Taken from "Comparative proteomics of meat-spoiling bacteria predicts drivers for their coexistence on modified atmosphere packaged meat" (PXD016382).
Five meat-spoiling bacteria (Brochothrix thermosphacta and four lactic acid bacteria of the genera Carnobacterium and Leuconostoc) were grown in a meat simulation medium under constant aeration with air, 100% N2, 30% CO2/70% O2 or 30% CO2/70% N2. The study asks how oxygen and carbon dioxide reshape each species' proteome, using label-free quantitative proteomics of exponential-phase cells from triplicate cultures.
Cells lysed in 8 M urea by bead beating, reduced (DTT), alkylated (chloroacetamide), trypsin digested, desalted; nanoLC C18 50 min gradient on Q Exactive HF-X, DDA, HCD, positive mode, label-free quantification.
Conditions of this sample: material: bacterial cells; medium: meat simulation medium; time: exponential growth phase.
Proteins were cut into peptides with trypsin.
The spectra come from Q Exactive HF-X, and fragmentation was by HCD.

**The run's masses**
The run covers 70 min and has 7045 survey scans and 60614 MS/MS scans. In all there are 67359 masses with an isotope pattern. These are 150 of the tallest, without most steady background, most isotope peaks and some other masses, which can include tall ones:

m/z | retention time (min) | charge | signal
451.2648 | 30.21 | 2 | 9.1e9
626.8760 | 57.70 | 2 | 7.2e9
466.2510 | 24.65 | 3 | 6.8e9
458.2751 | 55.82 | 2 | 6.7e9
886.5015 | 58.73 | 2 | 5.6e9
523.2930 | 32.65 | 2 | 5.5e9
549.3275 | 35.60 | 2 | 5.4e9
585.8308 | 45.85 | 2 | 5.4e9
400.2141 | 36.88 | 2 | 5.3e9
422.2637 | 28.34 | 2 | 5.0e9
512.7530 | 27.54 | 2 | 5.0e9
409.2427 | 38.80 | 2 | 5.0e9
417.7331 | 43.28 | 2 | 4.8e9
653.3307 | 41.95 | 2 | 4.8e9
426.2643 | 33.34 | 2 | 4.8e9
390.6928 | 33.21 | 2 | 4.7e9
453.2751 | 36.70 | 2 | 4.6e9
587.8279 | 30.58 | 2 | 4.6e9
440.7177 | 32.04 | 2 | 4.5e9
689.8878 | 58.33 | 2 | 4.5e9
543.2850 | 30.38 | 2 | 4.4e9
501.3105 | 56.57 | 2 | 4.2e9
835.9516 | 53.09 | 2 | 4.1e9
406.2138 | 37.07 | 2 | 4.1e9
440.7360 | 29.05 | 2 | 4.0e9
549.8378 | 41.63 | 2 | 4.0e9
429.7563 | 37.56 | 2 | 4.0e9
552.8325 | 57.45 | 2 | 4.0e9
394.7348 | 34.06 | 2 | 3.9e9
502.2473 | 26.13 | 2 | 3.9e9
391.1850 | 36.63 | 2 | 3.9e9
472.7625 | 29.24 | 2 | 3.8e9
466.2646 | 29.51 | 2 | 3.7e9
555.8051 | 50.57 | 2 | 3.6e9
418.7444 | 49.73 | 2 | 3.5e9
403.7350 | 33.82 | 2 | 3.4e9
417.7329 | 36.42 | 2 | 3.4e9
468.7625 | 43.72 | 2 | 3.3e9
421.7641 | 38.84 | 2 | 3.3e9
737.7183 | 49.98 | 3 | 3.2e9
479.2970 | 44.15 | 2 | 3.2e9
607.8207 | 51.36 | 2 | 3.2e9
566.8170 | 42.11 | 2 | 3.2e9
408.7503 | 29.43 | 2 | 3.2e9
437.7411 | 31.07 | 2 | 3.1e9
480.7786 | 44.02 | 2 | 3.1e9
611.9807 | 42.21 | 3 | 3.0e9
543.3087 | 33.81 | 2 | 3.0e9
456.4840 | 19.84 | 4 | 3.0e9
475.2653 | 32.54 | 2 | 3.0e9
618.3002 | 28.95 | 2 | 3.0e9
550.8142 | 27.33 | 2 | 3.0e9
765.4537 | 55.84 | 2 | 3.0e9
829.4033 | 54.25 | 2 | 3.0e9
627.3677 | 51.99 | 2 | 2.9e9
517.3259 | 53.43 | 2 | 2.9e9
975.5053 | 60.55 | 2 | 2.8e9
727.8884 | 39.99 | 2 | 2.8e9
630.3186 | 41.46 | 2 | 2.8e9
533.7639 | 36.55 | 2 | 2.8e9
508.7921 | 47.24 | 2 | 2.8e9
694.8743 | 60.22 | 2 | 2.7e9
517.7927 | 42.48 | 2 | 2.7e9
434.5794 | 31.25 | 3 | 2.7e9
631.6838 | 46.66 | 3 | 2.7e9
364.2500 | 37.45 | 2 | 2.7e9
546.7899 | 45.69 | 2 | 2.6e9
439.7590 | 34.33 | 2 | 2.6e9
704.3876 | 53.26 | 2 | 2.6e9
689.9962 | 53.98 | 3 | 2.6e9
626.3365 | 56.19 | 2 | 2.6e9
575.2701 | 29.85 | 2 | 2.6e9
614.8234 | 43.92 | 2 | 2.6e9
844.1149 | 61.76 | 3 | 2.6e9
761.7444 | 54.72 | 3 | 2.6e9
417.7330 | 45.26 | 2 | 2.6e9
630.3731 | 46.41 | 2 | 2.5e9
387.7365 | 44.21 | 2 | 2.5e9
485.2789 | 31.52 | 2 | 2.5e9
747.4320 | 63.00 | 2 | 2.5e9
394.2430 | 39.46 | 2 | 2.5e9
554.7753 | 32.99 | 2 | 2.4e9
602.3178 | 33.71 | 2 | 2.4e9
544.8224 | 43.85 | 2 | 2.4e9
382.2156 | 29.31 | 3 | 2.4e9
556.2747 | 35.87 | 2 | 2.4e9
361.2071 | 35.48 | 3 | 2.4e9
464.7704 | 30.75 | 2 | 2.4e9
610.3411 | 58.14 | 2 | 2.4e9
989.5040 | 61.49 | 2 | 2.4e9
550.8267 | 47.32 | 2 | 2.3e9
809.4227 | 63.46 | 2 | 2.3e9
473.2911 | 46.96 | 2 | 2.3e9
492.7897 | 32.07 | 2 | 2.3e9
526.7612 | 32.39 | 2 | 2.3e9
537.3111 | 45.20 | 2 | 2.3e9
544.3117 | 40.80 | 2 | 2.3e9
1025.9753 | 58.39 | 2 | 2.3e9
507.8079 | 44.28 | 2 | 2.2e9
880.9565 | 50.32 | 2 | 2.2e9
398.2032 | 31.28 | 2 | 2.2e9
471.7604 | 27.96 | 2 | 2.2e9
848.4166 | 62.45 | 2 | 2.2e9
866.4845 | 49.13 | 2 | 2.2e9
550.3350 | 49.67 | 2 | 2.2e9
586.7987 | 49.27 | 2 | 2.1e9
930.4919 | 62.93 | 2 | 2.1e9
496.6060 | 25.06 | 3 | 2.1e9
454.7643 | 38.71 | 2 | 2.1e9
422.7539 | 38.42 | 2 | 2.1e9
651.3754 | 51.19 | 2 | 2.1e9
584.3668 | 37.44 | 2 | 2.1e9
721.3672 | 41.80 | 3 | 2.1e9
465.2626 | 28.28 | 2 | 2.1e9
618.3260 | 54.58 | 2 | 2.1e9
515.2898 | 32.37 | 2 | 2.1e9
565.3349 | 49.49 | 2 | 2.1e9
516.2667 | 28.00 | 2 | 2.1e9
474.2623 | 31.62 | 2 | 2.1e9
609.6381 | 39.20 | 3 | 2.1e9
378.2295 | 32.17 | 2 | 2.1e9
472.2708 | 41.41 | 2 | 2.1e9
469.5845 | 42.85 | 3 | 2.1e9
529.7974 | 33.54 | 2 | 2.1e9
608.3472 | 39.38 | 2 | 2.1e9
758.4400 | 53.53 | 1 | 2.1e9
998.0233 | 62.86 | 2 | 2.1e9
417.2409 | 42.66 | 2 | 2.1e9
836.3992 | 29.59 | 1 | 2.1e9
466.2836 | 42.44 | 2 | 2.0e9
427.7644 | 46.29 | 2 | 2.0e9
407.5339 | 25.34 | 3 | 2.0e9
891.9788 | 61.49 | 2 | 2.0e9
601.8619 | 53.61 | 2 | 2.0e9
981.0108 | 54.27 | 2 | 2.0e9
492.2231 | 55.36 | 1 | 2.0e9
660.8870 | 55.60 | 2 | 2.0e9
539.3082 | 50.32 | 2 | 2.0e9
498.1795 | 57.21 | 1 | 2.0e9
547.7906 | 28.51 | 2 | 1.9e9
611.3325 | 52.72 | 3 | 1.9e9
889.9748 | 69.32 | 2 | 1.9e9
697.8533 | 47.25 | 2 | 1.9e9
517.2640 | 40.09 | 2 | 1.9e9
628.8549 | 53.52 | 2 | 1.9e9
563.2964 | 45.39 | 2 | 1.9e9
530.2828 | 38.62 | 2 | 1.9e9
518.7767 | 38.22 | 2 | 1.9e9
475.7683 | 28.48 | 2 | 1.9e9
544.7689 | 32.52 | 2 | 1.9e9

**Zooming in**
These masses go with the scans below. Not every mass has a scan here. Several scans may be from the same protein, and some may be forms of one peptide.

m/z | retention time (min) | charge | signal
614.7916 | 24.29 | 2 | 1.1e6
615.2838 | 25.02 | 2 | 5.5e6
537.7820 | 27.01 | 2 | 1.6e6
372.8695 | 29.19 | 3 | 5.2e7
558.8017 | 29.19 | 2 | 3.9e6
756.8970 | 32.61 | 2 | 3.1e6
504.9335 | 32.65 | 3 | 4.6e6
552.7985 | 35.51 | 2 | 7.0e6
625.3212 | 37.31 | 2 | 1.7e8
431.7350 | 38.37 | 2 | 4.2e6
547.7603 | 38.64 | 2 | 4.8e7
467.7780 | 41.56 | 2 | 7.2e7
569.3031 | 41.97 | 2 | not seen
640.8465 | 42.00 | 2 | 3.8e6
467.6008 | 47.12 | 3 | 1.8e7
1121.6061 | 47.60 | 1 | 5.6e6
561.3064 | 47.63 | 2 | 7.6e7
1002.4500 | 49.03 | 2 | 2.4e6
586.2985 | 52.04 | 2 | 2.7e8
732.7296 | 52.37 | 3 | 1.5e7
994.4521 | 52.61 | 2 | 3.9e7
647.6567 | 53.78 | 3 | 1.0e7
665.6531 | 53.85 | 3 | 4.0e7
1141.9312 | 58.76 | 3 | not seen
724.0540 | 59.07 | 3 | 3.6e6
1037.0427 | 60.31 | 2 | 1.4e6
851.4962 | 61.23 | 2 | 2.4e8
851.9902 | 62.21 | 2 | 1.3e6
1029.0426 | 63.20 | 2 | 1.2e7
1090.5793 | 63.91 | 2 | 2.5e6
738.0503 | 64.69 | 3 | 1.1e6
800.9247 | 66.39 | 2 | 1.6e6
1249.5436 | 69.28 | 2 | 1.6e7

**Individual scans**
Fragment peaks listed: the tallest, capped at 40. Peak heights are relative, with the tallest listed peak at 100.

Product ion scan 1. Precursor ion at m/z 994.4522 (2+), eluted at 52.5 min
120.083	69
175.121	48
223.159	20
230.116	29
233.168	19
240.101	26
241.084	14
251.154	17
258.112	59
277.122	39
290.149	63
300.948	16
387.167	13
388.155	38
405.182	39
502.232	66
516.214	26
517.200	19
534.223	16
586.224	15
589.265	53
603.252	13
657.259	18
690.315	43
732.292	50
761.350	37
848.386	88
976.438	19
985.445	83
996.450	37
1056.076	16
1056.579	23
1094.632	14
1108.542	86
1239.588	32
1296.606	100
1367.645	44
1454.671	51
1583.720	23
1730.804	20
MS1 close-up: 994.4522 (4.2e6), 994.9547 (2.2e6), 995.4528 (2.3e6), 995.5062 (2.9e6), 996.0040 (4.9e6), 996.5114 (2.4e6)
Annotation:
y1 +R	175.121
y2 +D	290.149
y4 +PD	502.232
y5 +S	589.265
y6 +T	690.315
y7 +A	761.350
y8 +S	848.386
y10 +IF	1108.542
y11 +M	1239.588
y12 +G	1296.606
y13 +A	1367.645
y14 +S	1454.671
y16 +FE	1730.804
b2 +QE	258.112
b3 +F	405.182
b4 +E	534.223
b15	1583.720
y3-H2O	387.167
b2-H2O	240.101
b2-NH3	241.084
b3-NH3	388.155
b4-H2O	516.214
b4-NH3	517.200
b5-H2O	603.252
b7-NH3	732.292
a2	230.116
p-H2O 2+	985.445
internal EF	277.122
imm(F)	120.083
Best match: QEFESAGMIFSATSPDDR
Match probability: 99%
Other possibilities: none in contention
Source protein: CTP synthase (pyrG, A0A9Q3SX49)

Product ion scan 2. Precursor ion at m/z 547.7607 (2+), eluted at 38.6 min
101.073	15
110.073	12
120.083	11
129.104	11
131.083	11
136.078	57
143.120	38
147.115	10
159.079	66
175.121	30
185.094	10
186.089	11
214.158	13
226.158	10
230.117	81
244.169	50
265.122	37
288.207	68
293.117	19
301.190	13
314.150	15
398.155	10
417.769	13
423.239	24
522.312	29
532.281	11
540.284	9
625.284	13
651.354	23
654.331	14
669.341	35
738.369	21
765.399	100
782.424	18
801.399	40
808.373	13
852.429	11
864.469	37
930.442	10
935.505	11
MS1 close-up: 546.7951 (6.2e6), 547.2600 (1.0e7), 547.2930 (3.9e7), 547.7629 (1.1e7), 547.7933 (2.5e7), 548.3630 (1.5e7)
Annotation:
y1 +R	175.121
y4 +TTY	540.284
y5 +N	654.331
y6 +F	801.399
y7 +E	930.442
b2 +YE	293.117
a2	265.122
imm(F)	120.083
imm(Y)	136.078
Best match: YEFNTTYR isolated at M+1
Match probability: 90%
Other possibilities: none in contention
Source protein: CTP synthase (pyrG, A0A9Q3SX49)

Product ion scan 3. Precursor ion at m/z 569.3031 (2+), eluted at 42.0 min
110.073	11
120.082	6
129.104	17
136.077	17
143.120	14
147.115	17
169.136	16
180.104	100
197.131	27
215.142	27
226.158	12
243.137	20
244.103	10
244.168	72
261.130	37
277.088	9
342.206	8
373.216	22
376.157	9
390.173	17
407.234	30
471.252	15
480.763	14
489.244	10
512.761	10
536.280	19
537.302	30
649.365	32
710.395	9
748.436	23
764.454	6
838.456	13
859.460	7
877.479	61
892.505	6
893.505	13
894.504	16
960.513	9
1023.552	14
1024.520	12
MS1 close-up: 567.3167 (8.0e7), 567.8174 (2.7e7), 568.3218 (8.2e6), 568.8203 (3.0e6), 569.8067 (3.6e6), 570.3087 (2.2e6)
Annotation:
y1 +K	147.115
y2 +P	244.168
y3 +Y	407.234
y4 +E	536.280
y5 +I	649.365
y6 +V	748.436
y7 +E	877.479
y8 +M[+15.9949]	1024.520
y8 2+	512.761
b2 +LM[+15.9949]	261.130
b3 +E	390.173
b4 +V	489.244
y1-H2O	129.104
y2-H2O	226.158
y7-H2O	859.460
y8-CH4SO	960.513
y8-CH4SO 2+	480.763
b2-CH4SO	197.131
p-CH4SO 2+	537.302
internal IE-CO	215.142
internal IE	243.137
internal M[+15.9949]E	277.088
internal EVI	342.206
internal M[+15.9949]EV	376.157
internal EVIE	471.252
imm(Y)	136.077
Best match: LM[+15.9949]EVIEYPK
Match probability: 99%
Other possibilities: none in contention
Source protein: CTP synthase (pyrG, A0A9Q3SX49)

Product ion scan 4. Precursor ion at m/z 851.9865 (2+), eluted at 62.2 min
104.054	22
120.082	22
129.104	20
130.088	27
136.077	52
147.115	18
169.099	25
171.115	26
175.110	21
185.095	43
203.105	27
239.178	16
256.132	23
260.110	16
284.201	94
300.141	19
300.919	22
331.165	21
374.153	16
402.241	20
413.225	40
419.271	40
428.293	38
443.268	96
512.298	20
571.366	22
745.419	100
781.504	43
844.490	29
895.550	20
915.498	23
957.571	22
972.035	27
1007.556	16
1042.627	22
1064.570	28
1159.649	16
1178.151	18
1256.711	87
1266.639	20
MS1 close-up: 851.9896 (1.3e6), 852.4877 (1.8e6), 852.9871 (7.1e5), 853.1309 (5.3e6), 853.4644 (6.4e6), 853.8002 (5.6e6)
Annotation:
y1 +K	147.115
y7	745.419
y8 +V	844.490
y9 +L	957.571
y11 +AM	1159.649
y12 +P	1256.711
b2 +LG	171.115
b3 +L	284.201
y1-H2O	129.104
y1-NH3	130.088
internal PAM	300.141
internal PAML	413.225
internal PAMLV	512.298
imm(M)	104.054
imm(Y)	136.077
Best match: LGLYPAMLVPN[+0.9840]TLTAK
Match probability: 90%
Other possibilities: none in contention
Source protein: CTP synthase (pyrG, A0A9Q3SX49)

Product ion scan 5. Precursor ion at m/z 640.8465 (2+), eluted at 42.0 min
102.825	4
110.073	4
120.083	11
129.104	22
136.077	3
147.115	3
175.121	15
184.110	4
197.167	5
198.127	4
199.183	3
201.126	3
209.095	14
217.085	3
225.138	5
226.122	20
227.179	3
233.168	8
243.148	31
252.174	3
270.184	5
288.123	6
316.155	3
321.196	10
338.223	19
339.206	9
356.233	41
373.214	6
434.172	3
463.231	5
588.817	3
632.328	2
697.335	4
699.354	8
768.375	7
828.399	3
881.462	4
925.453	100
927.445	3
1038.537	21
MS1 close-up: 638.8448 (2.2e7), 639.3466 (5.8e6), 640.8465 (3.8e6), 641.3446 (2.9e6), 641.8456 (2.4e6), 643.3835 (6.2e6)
Annotation:
y1 +R	175.121
y5	699.354
y6 +E	828.399
y7 +P	925.453
y7 2+	463.231
y8 +L	1038.537
b2 +NK	243.148
b3 +L	356.233
b2-H2O	225.138
b2-NH3	226.122
b3-H2O	338.223
b3-NH3	339.206
p-NH3 2+	632.328
imm(F)	120.083
imm(Y)	136.077
Best match: NKLPEFYVDR
Match probability: 99%
Other possibilities: none in contention
Source protein: Regulatory protein YycH domain-containing protein (KIJ12_00310, A0A9Q3SWP7)
Probably mixed in: SEALLASTGYNR (2+, m/z 641.33): b2 217.085, b3 288.123, y6 697.335, y7 768.375, y8 881.462

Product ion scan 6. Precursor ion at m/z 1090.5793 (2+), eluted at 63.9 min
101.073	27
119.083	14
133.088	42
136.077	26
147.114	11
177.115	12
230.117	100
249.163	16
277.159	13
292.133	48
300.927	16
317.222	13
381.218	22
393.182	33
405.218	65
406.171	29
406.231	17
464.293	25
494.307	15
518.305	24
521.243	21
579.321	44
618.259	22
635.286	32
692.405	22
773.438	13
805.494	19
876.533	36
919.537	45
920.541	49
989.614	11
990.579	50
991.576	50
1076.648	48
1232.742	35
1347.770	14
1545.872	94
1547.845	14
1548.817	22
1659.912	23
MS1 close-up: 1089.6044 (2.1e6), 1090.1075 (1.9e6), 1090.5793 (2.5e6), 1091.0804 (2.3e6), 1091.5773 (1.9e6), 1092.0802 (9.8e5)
Annotation:
y1 +K	147.114
y3 +GL	317.222
y4 +F	464.293
y5 +D	579.321
y6 +I	692.405
y7 +L	805.494
y8 +A	876.533
y9 +I	989.614
y10 +S	1076.648
y12 +GV	1232.742
y13 +D	1347.770
y15 +PT	1545.872
y15 2+	773.438
y16 +N	1659.912
b2 +TQ	230.117
b3 +Y	393.182
b4 +Q	521.243
b5 +N	635.286
b5-NH3	618.259
internal QY	292.133
imm(Q)	101.073
imm(Y)	136.077
Best match: TQYQNPTDGVSIALIDFGLK
Match probability: 99%
Other possibilities: none in contention
Source protein: Carbamoyl phosphate synthase small chain (carA, A0A9Q3XTY0)
Probably mixed in: LYQLLDDDLVAPNTLIFSK (2+, m/z 1089.60): b2 277.159, y3 381.218, b3 405.218, y4 494.307, b4 518.305, y8 919.537, y9 990.579

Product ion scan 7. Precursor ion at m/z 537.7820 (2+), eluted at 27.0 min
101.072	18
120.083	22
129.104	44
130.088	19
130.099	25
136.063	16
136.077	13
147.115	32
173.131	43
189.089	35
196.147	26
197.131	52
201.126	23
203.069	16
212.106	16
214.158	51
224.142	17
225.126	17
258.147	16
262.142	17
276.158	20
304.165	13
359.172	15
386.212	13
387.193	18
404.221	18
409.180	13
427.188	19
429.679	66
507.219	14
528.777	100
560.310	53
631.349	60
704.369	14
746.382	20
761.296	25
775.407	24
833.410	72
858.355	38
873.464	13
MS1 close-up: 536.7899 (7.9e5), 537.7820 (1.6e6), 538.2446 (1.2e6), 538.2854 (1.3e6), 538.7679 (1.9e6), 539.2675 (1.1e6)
Annotation:
y1 +K	147.115
y2 +E	276.158
y3 +Q	404.221
y5 +GV	560.310
y6 +A	631.349
y7 +D	746.382
y8 +S	833.410
y1-H2O	129.104
y1-NH3	130.088
y2-H2O	258.147
y3-H2O	386.212
y3-NH3	387.193
b2-H2O	224.142
b2-NH3	225.126
b4-NH3	427.188
a1	101.072
a2	214.158
p-H2O 2+	528.777
internal LS-CO	173.131
internal LS	201.126
internal SD	203.069
Best match: QLSDAGVQEK
Match probability: 99%
Other possibilities: none in contention
Source protein: Regulatory protein YycH domain-containing protein (KIJ12_00310, A0A9Q3SWP7)

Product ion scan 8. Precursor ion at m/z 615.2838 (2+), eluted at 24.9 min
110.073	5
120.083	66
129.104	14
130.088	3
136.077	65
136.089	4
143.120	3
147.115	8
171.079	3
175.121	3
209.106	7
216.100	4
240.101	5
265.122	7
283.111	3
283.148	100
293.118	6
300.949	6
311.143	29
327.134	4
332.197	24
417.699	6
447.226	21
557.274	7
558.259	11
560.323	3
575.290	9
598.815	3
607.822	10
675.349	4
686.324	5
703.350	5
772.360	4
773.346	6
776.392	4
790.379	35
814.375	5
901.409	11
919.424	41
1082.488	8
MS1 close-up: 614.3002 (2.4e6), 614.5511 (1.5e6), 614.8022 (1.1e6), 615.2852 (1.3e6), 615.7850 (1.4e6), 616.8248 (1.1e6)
Annotation:
y1 +K	147.115
y3 +GQ	332.197
y4 +N[+0.9840]	447.226
y5 +Q	575.290
y6 +Q	703.350
y7 +S	790.379
y8 +E	919.424
y9 +Y	1082.488
b2 +FY	311.143
y1-H2O	129.104
y1-NH3	130.088
y5-NH3	558.259
y6-NH3	686.324
y7-NH3	773.346
y8-H2O	901.409
a2	283.148
internal SQ	216.100
internal YE-CO	265.122
internal YE	293.118
imm(F)	120.083
imm(Y)	136.077
Best match: FYESQQN[+0.9840]GQK
Match probability: 99%
Other possibilities: none in contention
Source protein: Regulatory protein YycH domain-containing protein (KIJ12_00310, A0A9Q3SWP7)

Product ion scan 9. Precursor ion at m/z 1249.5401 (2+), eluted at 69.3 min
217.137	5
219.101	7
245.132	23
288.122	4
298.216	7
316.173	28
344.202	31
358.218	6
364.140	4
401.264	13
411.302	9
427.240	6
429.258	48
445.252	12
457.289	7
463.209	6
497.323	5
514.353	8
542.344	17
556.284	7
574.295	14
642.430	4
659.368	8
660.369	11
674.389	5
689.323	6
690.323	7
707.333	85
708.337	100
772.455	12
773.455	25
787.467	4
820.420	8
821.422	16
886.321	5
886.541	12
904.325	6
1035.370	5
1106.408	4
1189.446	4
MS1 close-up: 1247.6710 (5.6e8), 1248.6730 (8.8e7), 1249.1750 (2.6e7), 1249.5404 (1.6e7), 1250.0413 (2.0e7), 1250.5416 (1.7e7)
Annotation: -
Best match: unknown

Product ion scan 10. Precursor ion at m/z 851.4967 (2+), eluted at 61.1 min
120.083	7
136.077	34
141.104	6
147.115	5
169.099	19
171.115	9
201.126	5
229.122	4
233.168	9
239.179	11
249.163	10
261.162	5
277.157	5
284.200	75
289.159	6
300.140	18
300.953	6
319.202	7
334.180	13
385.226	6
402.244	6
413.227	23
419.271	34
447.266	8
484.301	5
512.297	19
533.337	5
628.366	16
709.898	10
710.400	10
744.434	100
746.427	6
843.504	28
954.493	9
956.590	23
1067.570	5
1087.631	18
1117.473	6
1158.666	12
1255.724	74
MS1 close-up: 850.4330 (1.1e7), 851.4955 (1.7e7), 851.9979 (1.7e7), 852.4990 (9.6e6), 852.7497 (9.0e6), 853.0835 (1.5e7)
Relative to scan 4, this peptide measures about 0.98 Da lighter. Shared peaks include scan 4's b2, b3 and y1. Moved by the same mass: that scan's y7 to 744.434, y8 to 843.504, y9 to 956.590, y11 to 1158.666, y12 to 1255.724.
Annotation:
y1 +K	147.115
y3 +TA	319.202
y5 +TL	533.337
y7 +PN	744.434
y8 +V	843.504
y9 +L	956.590
y10 +M	1087.631
y11 +A	1158.666
y12 +P	1255.724
y12 2+	628.366
y13 2+ +Y	709.898
b2 +LG	171.115
b3 +L	284.200
b4 +Y	447.266
y2-NH3	201.126
a4	419.271
internal PA-CO	141.104
internal PA	169.099
internal LY-CO	249.163
internal LY	277.157
internal PAM	300.140
internal GLY	334.180
internal PAML	413.227
internal PAMLV	512.297
imm(Y)	136.077
y13 2+ M+1	710.400
Best match: LGLYPAMLVPNTLTAK
Match probability: 99%
Other possibilities: none in contention
Source protein: CTP synthase (pyrG, A0A9Q3SX49)

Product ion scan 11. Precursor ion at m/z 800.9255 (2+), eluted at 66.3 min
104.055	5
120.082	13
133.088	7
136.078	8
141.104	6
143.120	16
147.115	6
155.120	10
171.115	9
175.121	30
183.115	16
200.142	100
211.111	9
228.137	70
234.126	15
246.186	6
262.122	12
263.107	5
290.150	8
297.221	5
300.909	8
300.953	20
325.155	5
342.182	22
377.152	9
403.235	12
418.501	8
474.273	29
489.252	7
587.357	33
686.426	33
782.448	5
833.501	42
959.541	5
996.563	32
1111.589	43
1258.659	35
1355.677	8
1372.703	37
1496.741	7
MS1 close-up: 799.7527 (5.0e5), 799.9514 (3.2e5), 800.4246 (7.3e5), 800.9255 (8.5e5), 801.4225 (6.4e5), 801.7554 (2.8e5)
Annotation:
y1 +R	175.121
y2 +D	290.150
y3 +L	403.235
y4 +A	474.273
y5 +L	587.357
y6 +V	686.426
y7 +F	833.501
y8 +Y	996.563
y9 +D	1111.589
y10 +F	1258.659
y11 +N	1372.703
b2 +NL	228.137
b3 +N	342.182
b4 +F	489.252
y11-NH3	1355.677
b2-NH3	211.111
b3-NH3	325.155
a2	200.142
internal NF-CO	234.126
internal NF	262.122
internal FD	263.107
internal NFD	377.152
imm(F)	120.082
imm(Y)	136.078
Best match: NLNFDYFVLALDR isolated at M+1
Match probability: 99%
Other possibilities: none in contention
Source protein: Regulatory protein YycH domain-containing protein (KIJ12_00310, A0A9Q3SWP7)

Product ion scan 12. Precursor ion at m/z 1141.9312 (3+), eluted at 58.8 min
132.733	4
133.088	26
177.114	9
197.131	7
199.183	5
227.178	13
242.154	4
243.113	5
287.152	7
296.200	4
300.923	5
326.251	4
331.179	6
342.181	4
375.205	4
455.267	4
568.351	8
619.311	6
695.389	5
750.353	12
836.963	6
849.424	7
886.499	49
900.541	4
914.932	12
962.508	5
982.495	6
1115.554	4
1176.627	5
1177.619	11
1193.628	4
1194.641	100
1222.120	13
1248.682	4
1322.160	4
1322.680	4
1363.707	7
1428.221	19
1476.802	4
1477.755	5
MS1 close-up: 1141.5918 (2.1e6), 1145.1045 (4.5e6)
Annotation:
y6	619.311
y7 +M	750.353
y8 +V	849.424
y9 +L	962.508
b2 +QL	242.154
b7	900.541
b11 2+	695.389
Best match: QLLEIFRPTQYIVN[+0.9840]QTDGSQQLVMNATDAK isolated at M+1
Match probability: 25%
Other possibilities: QLLEIFRPTQYIVNQTDGSQQLVMNATDAK isolated at M+2 15%; QLLEIFRPTQYIVNQ[+0.9840]TDGSQQLVMNATDAK isolated at M+1 5%; QLLEIFRPTQYIVNQTDGSQQ[+0.9840]LVMNATDAK isolated at M+1 5%; none of these 50%
Source protein: Regulatory protein YycH domain-containing protein (KIJ12_00310, A0A9Q3SWP7), if the peptide is right

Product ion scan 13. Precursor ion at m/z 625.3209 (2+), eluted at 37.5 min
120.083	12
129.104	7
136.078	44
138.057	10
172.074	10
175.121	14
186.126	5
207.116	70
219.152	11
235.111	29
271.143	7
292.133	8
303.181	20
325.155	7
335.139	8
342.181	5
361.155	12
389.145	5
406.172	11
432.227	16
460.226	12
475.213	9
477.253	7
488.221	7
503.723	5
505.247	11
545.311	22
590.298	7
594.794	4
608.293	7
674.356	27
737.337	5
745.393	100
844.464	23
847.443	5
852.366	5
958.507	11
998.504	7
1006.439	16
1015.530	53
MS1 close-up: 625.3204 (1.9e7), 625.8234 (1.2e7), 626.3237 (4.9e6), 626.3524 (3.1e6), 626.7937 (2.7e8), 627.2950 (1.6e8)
Annotation:
y1 +R	175.121
y2 +Q	303.181
y3 +E	432.227
y4 +I	545.311
y5 +E	674.356
y6 +A	745.393
y7 +V	844.464
y8 +N	958.507
y9 +G	1015.530
b2 +AY	235.111
b3 +G	292.133
b5 +NV	505.247
y9-NH3	998.504
b5-NH3	488.221
a2	207.116
a5	477.253
internal GN	172.074
internal GNV	271.143
internal YGN	335.139
internal GNVA	342.181
imm(Y)	136.078
Best match: AYGNVAEIEQR
Match probability: 99%
Other possibilities: none in contention
Source protein: CTP synthase (pyrG, A0A9Q3SX49)

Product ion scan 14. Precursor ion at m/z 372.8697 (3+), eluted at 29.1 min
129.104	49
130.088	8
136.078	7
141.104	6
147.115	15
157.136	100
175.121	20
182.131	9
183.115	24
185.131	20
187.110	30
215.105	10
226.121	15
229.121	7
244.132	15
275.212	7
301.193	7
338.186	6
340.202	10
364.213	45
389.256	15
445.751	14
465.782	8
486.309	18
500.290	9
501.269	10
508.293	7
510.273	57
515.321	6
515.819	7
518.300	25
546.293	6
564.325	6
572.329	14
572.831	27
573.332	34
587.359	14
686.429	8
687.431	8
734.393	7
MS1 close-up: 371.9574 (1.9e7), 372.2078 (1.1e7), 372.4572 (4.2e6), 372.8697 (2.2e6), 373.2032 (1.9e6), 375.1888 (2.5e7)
Annotation:
y1 +R	175.121
y2 +Y	338.186
y4 +GL	508.293
y6 +PE	734.393
y7 2+ +R	445.751
y8 2+ +E	510.273
y8-H2O 2+	501.269
imm(Y)	136.078
Best match: PERPEGLYR
Match probability: 99%
Other possibilities: none in contention
Source protein: CTP synthase (pyrG, A0A9Q3SX49)

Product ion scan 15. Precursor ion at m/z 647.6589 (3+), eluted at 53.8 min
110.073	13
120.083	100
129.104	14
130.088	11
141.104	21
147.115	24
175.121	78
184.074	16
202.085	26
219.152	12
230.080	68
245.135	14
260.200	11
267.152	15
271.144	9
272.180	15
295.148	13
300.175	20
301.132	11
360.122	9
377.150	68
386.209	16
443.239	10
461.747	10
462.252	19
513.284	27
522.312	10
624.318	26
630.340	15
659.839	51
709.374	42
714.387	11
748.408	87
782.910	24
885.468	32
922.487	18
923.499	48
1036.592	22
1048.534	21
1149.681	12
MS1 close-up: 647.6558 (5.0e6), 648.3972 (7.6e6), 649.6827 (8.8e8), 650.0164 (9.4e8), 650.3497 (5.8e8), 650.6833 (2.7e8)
Annotation:
y1 +R	175.121
y4 +FLS	522.312
y6 +PE	748.408
y7 +H	885.468
y7 2+	443.239
y8 +Y	1048.534
y10 2+ +AQ	624.318
y11 2+ +A	659.839
y12 2+ +V	709.374
y13 2+ +F	782.910
b2 +ND	230.080
b3 +F	377.150
b3-NH3	360.122
a2	202.085
internal FF-CO	267.152
internal AAQ	271.144
internal FF	295.148
internal YH	301.132
imm(H)	110.073
imm(F)	120.083
Best match: NDFFVAAQYHPEFLSR
Match probability: 99%
Other possibilities: none in contention
Source protein: CTP synthase (pyrG, A0A9Q3SX49)

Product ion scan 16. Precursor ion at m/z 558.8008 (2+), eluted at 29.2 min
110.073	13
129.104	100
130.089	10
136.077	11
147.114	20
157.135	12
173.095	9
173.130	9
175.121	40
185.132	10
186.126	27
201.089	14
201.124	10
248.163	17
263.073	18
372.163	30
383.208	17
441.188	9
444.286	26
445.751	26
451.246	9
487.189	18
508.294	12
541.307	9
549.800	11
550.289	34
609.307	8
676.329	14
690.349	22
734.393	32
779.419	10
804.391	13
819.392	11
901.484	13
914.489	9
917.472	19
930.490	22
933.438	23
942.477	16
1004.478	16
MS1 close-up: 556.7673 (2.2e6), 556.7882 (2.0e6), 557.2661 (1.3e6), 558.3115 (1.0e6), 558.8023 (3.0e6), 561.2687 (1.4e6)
Same neutral mass as scan 14, at another charge and at about the same time. The peaks in common include scan 14's y1, y4, y6 and y7 2+.
Annotation:
y1 +R	175.121
y4 +GLY	508.294
y6 +PE	734.393
y7 2+ +R	445.751
b3 +PER	383.208
b5 +PE	609.307
b7 +GL	779.419
b8 +Y	942.477
a8	914.489
p-H2O 2+	549.800
p-NH3 2+	550.289
imm(Y)	136.077
Best match: PERPEGLYR
Match probability: 99%
Other possibilities: none in contention
Source protein: CTP synthase (pyrG, A0A9Q3SX49)

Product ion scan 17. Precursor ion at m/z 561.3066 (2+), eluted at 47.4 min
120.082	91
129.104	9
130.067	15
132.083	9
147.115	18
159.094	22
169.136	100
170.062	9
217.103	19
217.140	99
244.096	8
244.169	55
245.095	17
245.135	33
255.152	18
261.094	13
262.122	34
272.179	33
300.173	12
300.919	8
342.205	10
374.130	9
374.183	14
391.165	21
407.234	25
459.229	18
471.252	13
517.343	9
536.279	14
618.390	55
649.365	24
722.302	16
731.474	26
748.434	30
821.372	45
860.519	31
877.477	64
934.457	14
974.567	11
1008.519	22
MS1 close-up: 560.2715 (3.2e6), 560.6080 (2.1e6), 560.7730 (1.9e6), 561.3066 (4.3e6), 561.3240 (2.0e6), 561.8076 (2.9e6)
Against scan 3, this peptide measures about 15.99 Da lighter. The peaks in common include that scan's y1, y2, y3, y4, y5, y6 and y7. Shifted by that mass: that scan's b2 to 245.135, b3 to 374.183, y8 to 1008.519.
Annotation:
y1 +K	147.115
y2 +P	244.169
y3 +Y	407.234
y4 +E	536.279
y5 +I	649.365
y6 +V	748.434
y7 +E	877.477
y8 +M	1008.519
b2 +LM	245.135
b3 +E	374.183
y1-H2O	129.104
a2	217.140
internal EVI	342.205
internal EVIE	471.252
Best match: LMEVIEYPK
Match probability: 99%
Other possibilities: none in contention
Source protein: CTP synthase (pyrG, A0A9Q3SX49)
Probably mixed in: FNEITASLVK (2+, m/z 561.32): b2 262.122, b3 391.165, y5 517.343, y6 618.390, y7 731.474, y8 860.519, y9 974.567

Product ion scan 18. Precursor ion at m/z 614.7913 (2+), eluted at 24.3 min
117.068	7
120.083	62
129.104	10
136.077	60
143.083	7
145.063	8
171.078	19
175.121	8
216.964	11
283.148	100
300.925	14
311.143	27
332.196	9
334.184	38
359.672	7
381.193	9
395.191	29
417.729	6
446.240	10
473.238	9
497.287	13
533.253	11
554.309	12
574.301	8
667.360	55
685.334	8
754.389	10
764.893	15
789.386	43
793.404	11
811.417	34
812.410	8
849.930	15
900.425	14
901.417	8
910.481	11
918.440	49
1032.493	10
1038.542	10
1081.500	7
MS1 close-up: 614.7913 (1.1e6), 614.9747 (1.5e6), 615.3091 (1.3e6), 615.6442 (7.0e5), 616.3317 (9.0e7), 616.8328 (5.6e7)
Against scan 8, this peptide measures about 0.99 Da lighter. The peaks in common include scan 8's b2 and y3. Moved by the same mass: scan 8's y4 to 446.240, y5 to 574.301, y7 to 789.386, y8 to 918.440, y9 to 1081.500.
Annotation:
y3 +GQK	332.196
y4 +N	446.240
y5 +Q	574.301
y7 +SQ	789.386
y8 +E	918.440
y9 +Y	1081.500
b2 +FY	311.143
y1-H2O	129.104
y6-NH3	685.334
y8-H2O	900.425
y8-NH3	901.417
a2	283.148
imm(F)	120.083
imm(Y)	136.077
Best match: FYESQQNGQK
Match probability: 99%
Other possibilities: none in contention
Source protein: Regulatory protein YycH domain-containing protein (KIJ12_00310, A0A9Q3SWP7)

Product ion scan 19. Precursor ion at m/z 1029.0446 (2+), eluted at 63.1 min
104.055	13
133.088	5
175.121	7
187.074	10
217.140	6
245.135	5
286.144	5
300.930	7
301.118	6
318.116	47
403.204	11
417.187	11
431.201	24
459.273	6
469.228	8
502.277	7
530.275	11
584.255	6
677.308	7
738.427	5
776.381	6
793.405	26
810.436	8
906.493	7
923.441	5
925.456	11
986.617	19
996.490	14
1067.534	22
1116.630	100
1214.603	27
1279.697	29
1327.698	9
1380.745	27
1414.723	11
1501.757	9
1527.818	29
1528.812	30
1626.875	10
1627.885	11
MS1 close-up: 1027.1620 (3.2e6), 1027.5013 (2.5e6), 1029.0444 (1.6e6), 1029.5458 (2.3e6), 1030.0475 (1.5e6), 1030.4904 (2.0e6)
Annotation:
y1 +R	175.121
y4 +GIN	459.273
y7 +GNY	793.405
y8 +I	906.493
y10 +PL	1116.630
y11 +Y	1279.697
y12 +T	1380.745
y13 +F	1527.818
y14 +V	1626.875
b2 +GE	187.074
b3 +M	318.116
b4 +I	431.201
b5 +V	530.275
y7-NH3	776.381
b8-H2O	923.441
a4	403.204
a5	502.277
internal MI-CO	217.140
internal MI	245.135
imm(M)	104.055
y13 M+1	1528.812
y14 M+1	1627.885
Best match: GEMIVFTYPLIGNYGINR
Match probability: 99%
Other possibilities: none in contention
Source protein: Carbamoyl phosphate synthase small chain (carA, A0A9Q3XTY0)

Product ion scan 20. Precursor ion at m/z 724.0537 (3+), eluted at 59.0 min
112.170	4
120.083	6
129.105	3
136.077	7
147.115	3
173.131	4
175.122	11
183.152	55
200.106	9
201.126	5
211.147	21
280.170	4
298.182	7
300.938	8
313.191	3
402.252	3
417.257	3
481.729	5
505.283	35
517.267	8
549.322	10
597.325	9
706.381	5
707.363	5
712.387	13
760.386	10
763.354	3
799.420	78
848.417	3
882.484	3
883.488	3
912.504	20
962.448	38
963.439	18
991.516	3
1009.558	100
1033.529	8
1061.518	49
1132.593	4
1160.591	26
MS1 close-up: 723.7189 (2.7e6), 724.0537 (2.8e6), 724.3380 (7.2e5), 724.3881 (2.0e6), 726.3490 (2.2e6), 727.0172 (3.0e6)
Annotation:
y1 +R	175.122
y3 +NI	402.252
y4 +F	549.322
y5 +Y	712.387
y6 +S	799.420
y7 +I	912.504
y8 +P	1009.558
y8 2+	505.283
b2 +AQ	200.106
b3 +I	313.191
b5 +FH	597.325
b6 +Y	760.386
b8 +SD	962.448
b8 2+	481.729
b9 +V	1061.518
b10 +V	1160.591
a9	1033.529
a10	1132.593
internal IS-CO	173.131
internal PI-CO	183.152
internal IS	201.126
internal PI	211.147
internal PIS-H2O	280.170
internal PIS	298.182
imm(F)	120.083
imm(Y)	136.077
Best match: AQIFHYSDVVPISYFNIR isolated at M+1
Match probability: 99%
Other possibilities: none in contention
Source protein: Regulatory protein YycH domain-containing protein (KIJ12_00310, A0A9Q3SWP7)

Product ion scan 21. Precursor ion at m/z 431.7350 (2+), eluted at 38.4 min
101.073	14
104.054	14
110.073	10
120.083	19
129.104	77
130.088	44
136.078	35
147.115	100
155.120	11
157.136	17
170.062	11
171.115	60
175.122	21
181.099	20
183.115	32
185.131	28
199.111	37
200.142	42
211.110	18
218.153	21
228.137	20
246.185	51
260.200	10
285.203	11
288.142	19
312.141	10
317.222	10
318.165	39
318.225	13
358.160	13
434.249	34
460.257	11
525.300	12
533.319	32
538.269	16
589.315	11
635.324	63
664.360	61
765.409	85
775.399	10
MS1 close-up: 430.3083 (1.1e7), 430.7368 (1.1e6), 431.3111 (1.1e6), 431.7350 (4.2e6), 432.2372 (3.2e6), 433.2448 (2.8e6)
Annotation:
y1 +K	147.115
y1-NH3	130.088
b2-H2O	183.115
imm(M)	104.054
Best match: LSGMMVPK
Match probability: 20%
Other possibilities: LGGTEWAK isolated at M+1 5%; none of these 75%
Source protein: 2-isopropylmalate synthase (leuA, A0A5F0MFK8, Carnobacterium divergens), if the peptide is right

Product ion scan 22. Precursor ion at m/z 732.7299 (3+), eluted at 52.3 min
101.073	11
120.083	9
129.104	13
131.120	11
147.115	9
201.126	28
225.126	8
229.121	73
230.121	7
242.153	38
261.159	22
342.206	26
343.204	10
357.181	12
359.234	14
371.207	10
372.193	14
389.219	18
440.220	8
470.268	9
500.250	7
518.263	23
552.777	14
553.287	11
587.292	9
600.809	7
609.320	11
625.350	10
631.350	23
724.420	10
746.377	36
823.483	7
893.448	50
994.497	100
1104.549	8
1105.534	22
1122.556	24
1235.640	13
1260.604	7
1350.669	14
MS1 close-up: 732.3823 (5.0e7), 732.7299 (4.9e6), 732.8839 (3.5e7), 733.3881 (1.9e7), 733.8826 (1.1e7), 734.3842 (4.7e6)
Annotation:
y5	625.350
y6 +V	724.420
y7 +V	823.483
b12	1260.604
imm(F)	120.083
Best match: DDFESLRPAASAIVVHEIAR
Match probability: 90%
Other possibilities: none in contention
Source protein: Carbamoyl phosphate synthase small chain (carA, A0A9Q3XTY0)
Probably mixed in: IDLQTFDLEQNK (2+, m/z 732.38): y1 147.115, b2 229.121, y2 261.159, b3 342.206, y3 389.219, b4 470.268, y4 518.263, y5 631.350, y6 746.377, y7 893.448, y8 994.497, y9 1122.556, y10 1235.640, y11 1350.669

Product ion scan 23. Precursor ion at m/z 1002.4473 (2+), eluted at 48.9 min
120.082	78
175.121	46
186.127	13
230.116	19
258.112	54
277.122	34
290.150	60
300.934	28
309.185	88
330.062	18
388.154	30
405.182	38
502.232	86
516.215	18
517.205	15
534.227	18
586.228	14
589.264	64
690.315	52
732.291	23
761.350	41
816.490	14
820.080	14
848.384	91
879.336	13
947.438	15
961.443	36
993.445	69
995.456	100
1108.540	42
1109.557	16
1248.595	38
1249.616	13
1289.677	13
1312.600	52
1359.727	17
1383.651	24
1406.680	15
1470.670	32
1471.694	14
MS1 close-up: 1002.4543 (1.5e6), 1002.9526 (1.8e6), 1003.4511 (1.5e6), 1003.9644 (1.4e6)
Compared with scan 1, this peptide measures about 15.99 Da heavier. Recurring here: that scan's y1, y2, y4, y5, y6, y7, y8 and y10. Shifted by that mass: that scan's y12 to 1312.600, y13 to 1383.651, y14 to 1470.670.
Annotation:
y1 +R	175.121
y2 +D	290.150
y4 +PD	502.232
y5 +S	589.264
y6 +T	690.315
y7 +A	761.350
y8 +S	848.384
y9 +F	995.456
y10 +I	1108.540
y12 +GM[+15.9949]	1312.600
y13 +A	1383.651
y14 +S	1470.670
b2 +QE	258.112
b3 +F	405.182
b4 +E	534.227
y12-CH4SO	1248.595
y14-CH4SO	1406.680
b3-NH3	388.154
b4-H2O	516.215
b7-NH3	732.291
b8-NH3	879.336
a2	230.116
p-H2O 2+	993.445
internal EF	277.122
imm(F)	120.082
Best match: QEFESAGM[+15.9949]IFSATSPDDR
Match probability: 99%
Other possibilities: none in contention
Source protein: CTP synthase (pyrG, A0A9Q3SX49)

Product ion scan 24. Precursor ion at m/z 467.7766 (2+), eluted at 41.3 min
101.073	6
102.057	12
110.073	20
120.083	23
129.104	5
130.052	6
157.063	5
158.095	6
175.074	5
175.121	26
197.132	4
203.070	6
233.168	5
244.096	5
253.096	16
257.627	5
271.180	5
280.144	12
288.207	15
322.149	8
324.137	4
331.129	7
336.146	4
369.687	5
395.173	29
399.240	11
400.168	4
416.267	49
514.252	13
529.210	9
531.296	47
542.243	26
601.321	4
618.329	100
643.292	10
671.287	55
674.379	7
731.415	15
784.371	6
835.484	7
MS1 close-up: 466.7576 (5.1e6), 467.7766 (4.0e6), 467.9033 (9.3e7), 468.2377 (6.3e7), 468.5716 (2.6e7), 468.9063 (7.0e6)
Annotation:
y7	835.484
a2	129.104
Best match: VGLNYLQK
Match probability: 40%
Other possibilities: none of these 60%
Source protein: Regulatory protein YycH domain-containing protein (KIJ12_00310, A0A9Q3SWP7), if the peptide is right

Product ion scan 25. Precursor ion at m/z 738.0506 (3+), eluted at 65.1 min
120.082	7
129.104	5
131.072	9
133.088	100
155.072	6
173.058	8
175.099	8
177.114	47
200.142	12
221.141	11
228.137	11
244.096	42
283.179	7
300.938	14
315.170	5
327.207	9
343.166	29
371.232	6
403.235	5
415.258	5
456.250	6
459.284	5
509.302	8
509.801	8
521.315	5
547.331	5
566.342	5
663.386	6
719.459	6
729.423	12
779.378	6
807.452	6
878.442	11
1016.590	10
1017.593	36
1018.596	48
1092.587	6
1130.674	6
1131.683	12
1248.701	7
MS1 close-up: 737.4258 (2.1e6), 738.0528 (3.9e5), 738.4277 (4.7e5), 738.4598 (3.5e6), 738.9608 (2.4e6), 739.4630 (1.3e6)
Annotation: -
Best match: unknown

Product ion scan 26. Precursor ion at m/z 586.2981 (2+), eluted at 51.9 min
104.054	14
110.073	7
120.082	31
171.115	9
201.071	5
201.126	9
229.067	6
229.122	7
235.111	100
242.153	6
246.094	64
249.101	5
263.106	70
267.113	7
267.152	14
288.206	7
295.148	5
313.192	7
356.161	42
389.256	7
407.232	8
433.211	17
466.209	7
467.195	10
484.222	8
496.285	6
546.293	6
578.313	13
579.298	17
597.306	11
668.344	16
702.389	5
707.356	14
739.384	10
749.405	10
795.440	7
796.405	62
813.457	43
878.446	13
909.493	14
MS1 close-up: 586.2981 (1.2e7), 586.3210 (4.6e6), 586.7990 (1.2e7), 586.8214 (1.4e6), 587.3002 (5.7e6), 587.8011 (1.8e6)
Annotation:
y3 +HEA	356.161
y4 +Q	484.222
y5 +L	597.306
y6 +A	668.344
y7 +A	739.384
y8 +G	796.405
y9 +I	909.493
b2 +DF	263.106
b4 +IG	433.211
y4-H2O	466.209
y4-NH3	467.195
y5-H2O	579.298
a2	235.111
internal IG	171.115
internal LQ	242.153
internal HE-H2O	249.101
internal HE	267.113
internal ALQ	313.192
imm(H)	110.073
imm(F)	120.082
Best match: DFIGAALQHEA
Match probability: 99%
Other possibilities: none in contention
Source protein: CTP synthase (pyrG, A0A9Q3SX49)

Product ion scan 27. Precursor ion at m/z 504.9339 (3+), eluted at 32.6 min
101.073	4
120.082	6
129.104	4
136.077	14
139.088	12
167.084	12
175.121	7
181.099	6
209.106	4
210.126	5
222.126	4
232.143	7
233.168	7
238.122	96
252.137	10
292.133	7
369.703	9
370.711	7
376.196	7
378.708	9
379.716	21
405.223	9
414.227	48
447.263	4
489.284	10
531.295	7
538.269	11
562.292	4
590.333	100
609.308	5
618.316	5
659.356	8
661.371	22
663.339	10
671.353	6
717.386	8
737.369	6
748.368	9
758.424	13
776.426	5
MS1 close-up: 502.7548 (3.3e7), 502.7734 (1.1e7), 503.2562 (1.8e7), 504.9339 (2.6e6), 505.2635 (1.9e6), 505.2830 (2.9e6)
Annotation:
y4	447.263
y5 +D	562.292
y6 +T	663.339
y7 +L	776.426
b2 +HA	209.106
b5 +LTD	538.269
b6 +A	609.308
b7 +Q	737.369
y1-H2O	129.104
imm(Q)	101.073
Best match: HALTDAQLTDAQTK
Match probability: 90%
Other possibilities: none in contention
Source protein: Regulatory protein YycH domain-containing protein (KIJ12_00310, A0A9Q3SWP7)

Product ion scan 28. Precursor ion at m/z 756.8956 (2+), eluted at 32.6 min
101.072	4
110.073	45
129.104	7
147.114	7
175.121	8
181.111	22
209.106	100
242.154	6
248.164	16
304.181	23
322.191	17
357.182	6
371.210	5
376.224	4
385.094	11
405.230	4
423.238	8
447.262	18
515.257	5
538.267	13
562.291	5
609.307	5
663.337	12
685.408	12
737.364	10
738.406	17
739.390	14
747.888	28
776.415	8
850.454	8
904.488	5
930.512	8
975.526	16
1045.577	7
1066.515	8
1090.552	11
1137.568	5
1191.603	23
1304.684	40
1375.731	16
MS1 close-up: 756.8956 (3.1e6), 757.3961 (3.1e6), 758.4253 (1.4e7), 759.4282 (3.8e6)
The same neutral mass as scan 27, in a different charge state and at about the same time. The peaks in common include scan 27's b2, b5, b6, b7, y4, y5, y6 and y7.
Annotation:
y1 +K	147.114
y2 +T	248.164
y3 +Q	376.224
y4 +A	447.262
y5 +D	562.291
y6 +T	663.337
y7 +L	776.415
y8 +Q	904.488
y9 +A	975.526
y10 +D	1090.552
y11 +T	1191.603
y12 +L	1304.684
y13 +A	1375.731
b2 +HA	209.106
b3 +L	322.191
b4 +T	423.238
b5 +D	538.267
b6 +A	609.307
b7 +Q	737.364
b8 +L	850.454
b10 +TD	1066.515
b11 +A	1137.568
y1-H2O	129.104
b3-H2O	304.181
b4-H2O	405.230
a2	181.111
p-H2O 2+	747.888
internal QL	242.154
imm(Q)	101.072
imm(H)	110.073
Best match: HALTDAQLTDAQTK
Match probability: 99%
Other possibilities: none in contention
Source protein: Regulatory protein YycH domain-containing protein (KIJ12_00310, A0A9Q3SWP7)

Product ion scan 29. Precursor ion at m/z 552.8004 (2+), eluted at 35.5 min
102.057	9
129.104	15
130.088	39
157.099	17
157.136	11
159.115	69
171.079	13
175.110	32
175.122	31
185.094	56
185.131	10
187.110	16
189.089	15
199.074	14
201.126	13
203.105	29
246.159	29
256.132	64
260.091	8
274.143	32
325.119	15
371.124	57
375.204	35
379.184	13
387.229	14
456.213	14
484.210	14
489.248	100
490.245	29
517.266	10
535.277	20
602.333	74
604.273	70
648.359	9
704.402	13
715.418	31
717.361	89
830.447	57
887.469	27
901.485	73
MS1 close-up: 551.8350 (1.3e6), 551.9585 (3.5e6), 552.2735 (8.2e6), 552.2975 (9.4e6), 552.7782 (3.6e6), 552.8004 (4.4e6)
Annotation: -
Best match: no confident match

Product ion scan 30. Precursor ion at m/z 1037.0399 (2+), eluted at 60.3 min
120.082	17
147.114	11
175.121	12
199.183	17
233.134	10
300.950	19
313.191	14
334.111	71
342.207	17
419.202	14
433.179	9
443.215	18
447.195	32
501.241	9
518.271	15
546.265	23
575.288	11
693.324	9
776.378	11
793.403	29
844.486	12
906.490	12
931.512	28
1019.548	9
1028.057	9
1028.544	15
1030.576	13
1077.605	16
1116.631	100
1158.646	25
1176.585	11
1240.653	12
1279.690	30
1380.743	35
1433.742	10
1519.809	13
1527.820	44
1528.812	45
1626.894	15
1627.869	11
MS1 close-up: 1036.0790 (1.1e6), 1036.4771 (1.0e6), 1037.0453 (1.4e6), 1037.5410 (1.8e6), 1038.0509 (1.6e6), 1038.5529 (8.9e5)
Relative to scan 19, this peptide measures about 15.99 Da heavier. Recurring here: scan 19's y1, y7, y8, y10, y11, y12, y13 and y14. Moved by the same mass: that scan's b3 to 334.111, b4 to 447.195, b5 to 546.265.
Annotation:
y1 +R	175.121
y7	793.403
y8 +I	906.490
y10 +PL	1116.631
y11 +Y	1279.690
y12 +T	1380.743
y13 +F	1527.820
y14 +V	1626.894
b3 +GEM[+15.9949]	334.111
b4 +I	447.195
b5 +V	546.265
b7-H2O	776.378
b13-H2O	1433.742
a4	419.202
a5	518.271
imm(F)	120.082
y13 M+1	1528.812
Best match: GEM[+15.9949]IVFTYPLIGNYGINR
Match probability: 99%
Other possibilities: none in contention
Source protein: Carbamoyl phosphate synthase small chain (carA, A0A9Q3XTY0)

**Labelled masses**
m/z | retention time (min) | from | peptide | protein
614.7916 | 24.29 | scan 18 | FYESQQNGQK | Regulatory protein YycH domain-containing protein (A0A9Q3SWP7)
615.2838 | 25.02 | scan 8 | FYESQQN[+0.9840]GQK | Regulatory protein YycH domain-containing protein (A0A9Q3SWP7)
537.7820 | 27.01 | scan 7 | QLSDAGVQEK | Regulatory protein YycH domain-containing protein (A0A9Q3SWP7)
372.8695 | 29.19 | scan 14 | PERPEGLYR | pyrG
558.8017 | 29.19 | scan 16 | PERPEGLYR | pyrG
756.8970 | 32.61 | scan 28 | HALTDAQLTDAQTK | Regulatory protein YycH domain-containing protein (A0A9Q3SWP7)
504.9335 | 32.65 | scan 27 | HALTDAQLTDAQTK | Regulatory protein YycH domain-containing protein (A0A9Q3SWP7)
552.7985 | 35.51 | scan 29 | unknown | -
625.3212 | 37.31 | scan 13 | AYGNVAEIEQR | pyrG
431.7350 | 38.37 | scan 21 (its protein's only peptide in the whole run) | LSGMMVPK (only a guess) | leuA, if the peptide is right (rests on one peptide)
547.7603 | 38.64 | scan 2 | YEFNTTYR isolated at M+1 | pyrG
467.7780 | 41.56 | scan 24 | VGLNYLQK (only a guess) | Regulatory protein YycH domain-containing protein (A0A9Q3SWP7), if the peptide is right
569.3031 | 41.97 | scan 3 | LM[+15.9949]EVIEYPK | pyrG
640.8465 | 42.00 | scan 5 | NKLPEFYVDR | Regulatory protein YycH domain-containing protein (A0A9Q3SWP7)
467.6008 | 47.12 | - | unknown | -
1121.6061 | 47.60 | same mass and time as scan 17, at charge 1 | LMEVIEYPK | pyrG
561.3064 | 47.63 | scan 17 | LMEVIEYPK | pyrG
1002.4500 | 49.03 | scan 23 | QEFESAGM[+15.9949]IFSATSPDDR | pyrG
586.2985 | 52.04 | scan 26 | DFIGAALQHEA | pyrG
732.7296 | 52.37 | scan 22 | DDFESLRPAASAIVVHEIAR | carA
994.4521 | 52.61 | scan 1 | QEFESAGMIFSATSPDDR | pyrG
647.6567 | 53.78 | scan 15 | NDFFVAAQYHPEFLSR | pyrG
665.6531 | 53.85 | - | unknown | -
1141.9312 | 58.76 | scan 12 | QLLEIFRPTQYIVN[+0.9840]QTDGSQQLVMNATDAK isolated at M+1 (only a guess) | Regulatory protein YycH domain-containing protein (A0A9Q3SWP7), if the peptide is right
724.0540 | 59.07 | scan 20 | AQIFHYSDVVPISYFNIR isolated at M+1 | Regulatory protein YycH domain-containing protein (A0A9Q3SWP7)
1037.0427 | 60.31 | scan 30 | GEM[+15.9949]IVFTYPLIGNYGINR | carA
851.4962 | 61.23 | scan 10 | LGLYPAMLVPNTLTAK | pyrG
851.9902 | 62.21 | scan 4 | LGLYPAMLVPN[+0.9840]TLTAK | pyrG
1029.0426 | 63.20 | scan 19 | GEMIVFTYPLIGNYGINR | carA
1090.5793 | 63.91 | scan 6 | TQYQNPTDGVSIALIDFGLK | carA
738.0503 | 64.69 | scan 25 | unknown | -
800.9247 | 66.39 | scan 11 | NLNFDYFVLALDR isolated at M+1 | Regulatory protein YycH domain-containing protein (A0A9Q3SWP7)
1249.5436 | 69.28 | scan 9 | unknown | -

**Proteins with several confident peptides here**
- Scans 1, 2, 3, 4, 10, 13, 14, 15, 16, 17, 23 and 26: 8 peptides of CTP synthase (pyrG, A0A9Q3SX49). These scans cover residues 437-463 and 468-538 of its 538 residues.
- Scans 5, 7, 8, 11, 18, 20, 27 and 28: 6 peptides of Regulatory protein YycH domain-containing protein (KIJ12_00310, A0A9Q3SWP7). These scans cover residues 87-100, 116-133, 143-155, 278-287, 307-316 and 378-387 of its 432 residues. Scans 12 and 24 may belong here too.
- Scans 6, 19, 22 and 30: 3 peptides of Carbamoyl phosphate synthase small chain (carA, A0A9Q3XTY0). These scans cover residues 49-86 and 160-179 of its 362 residues.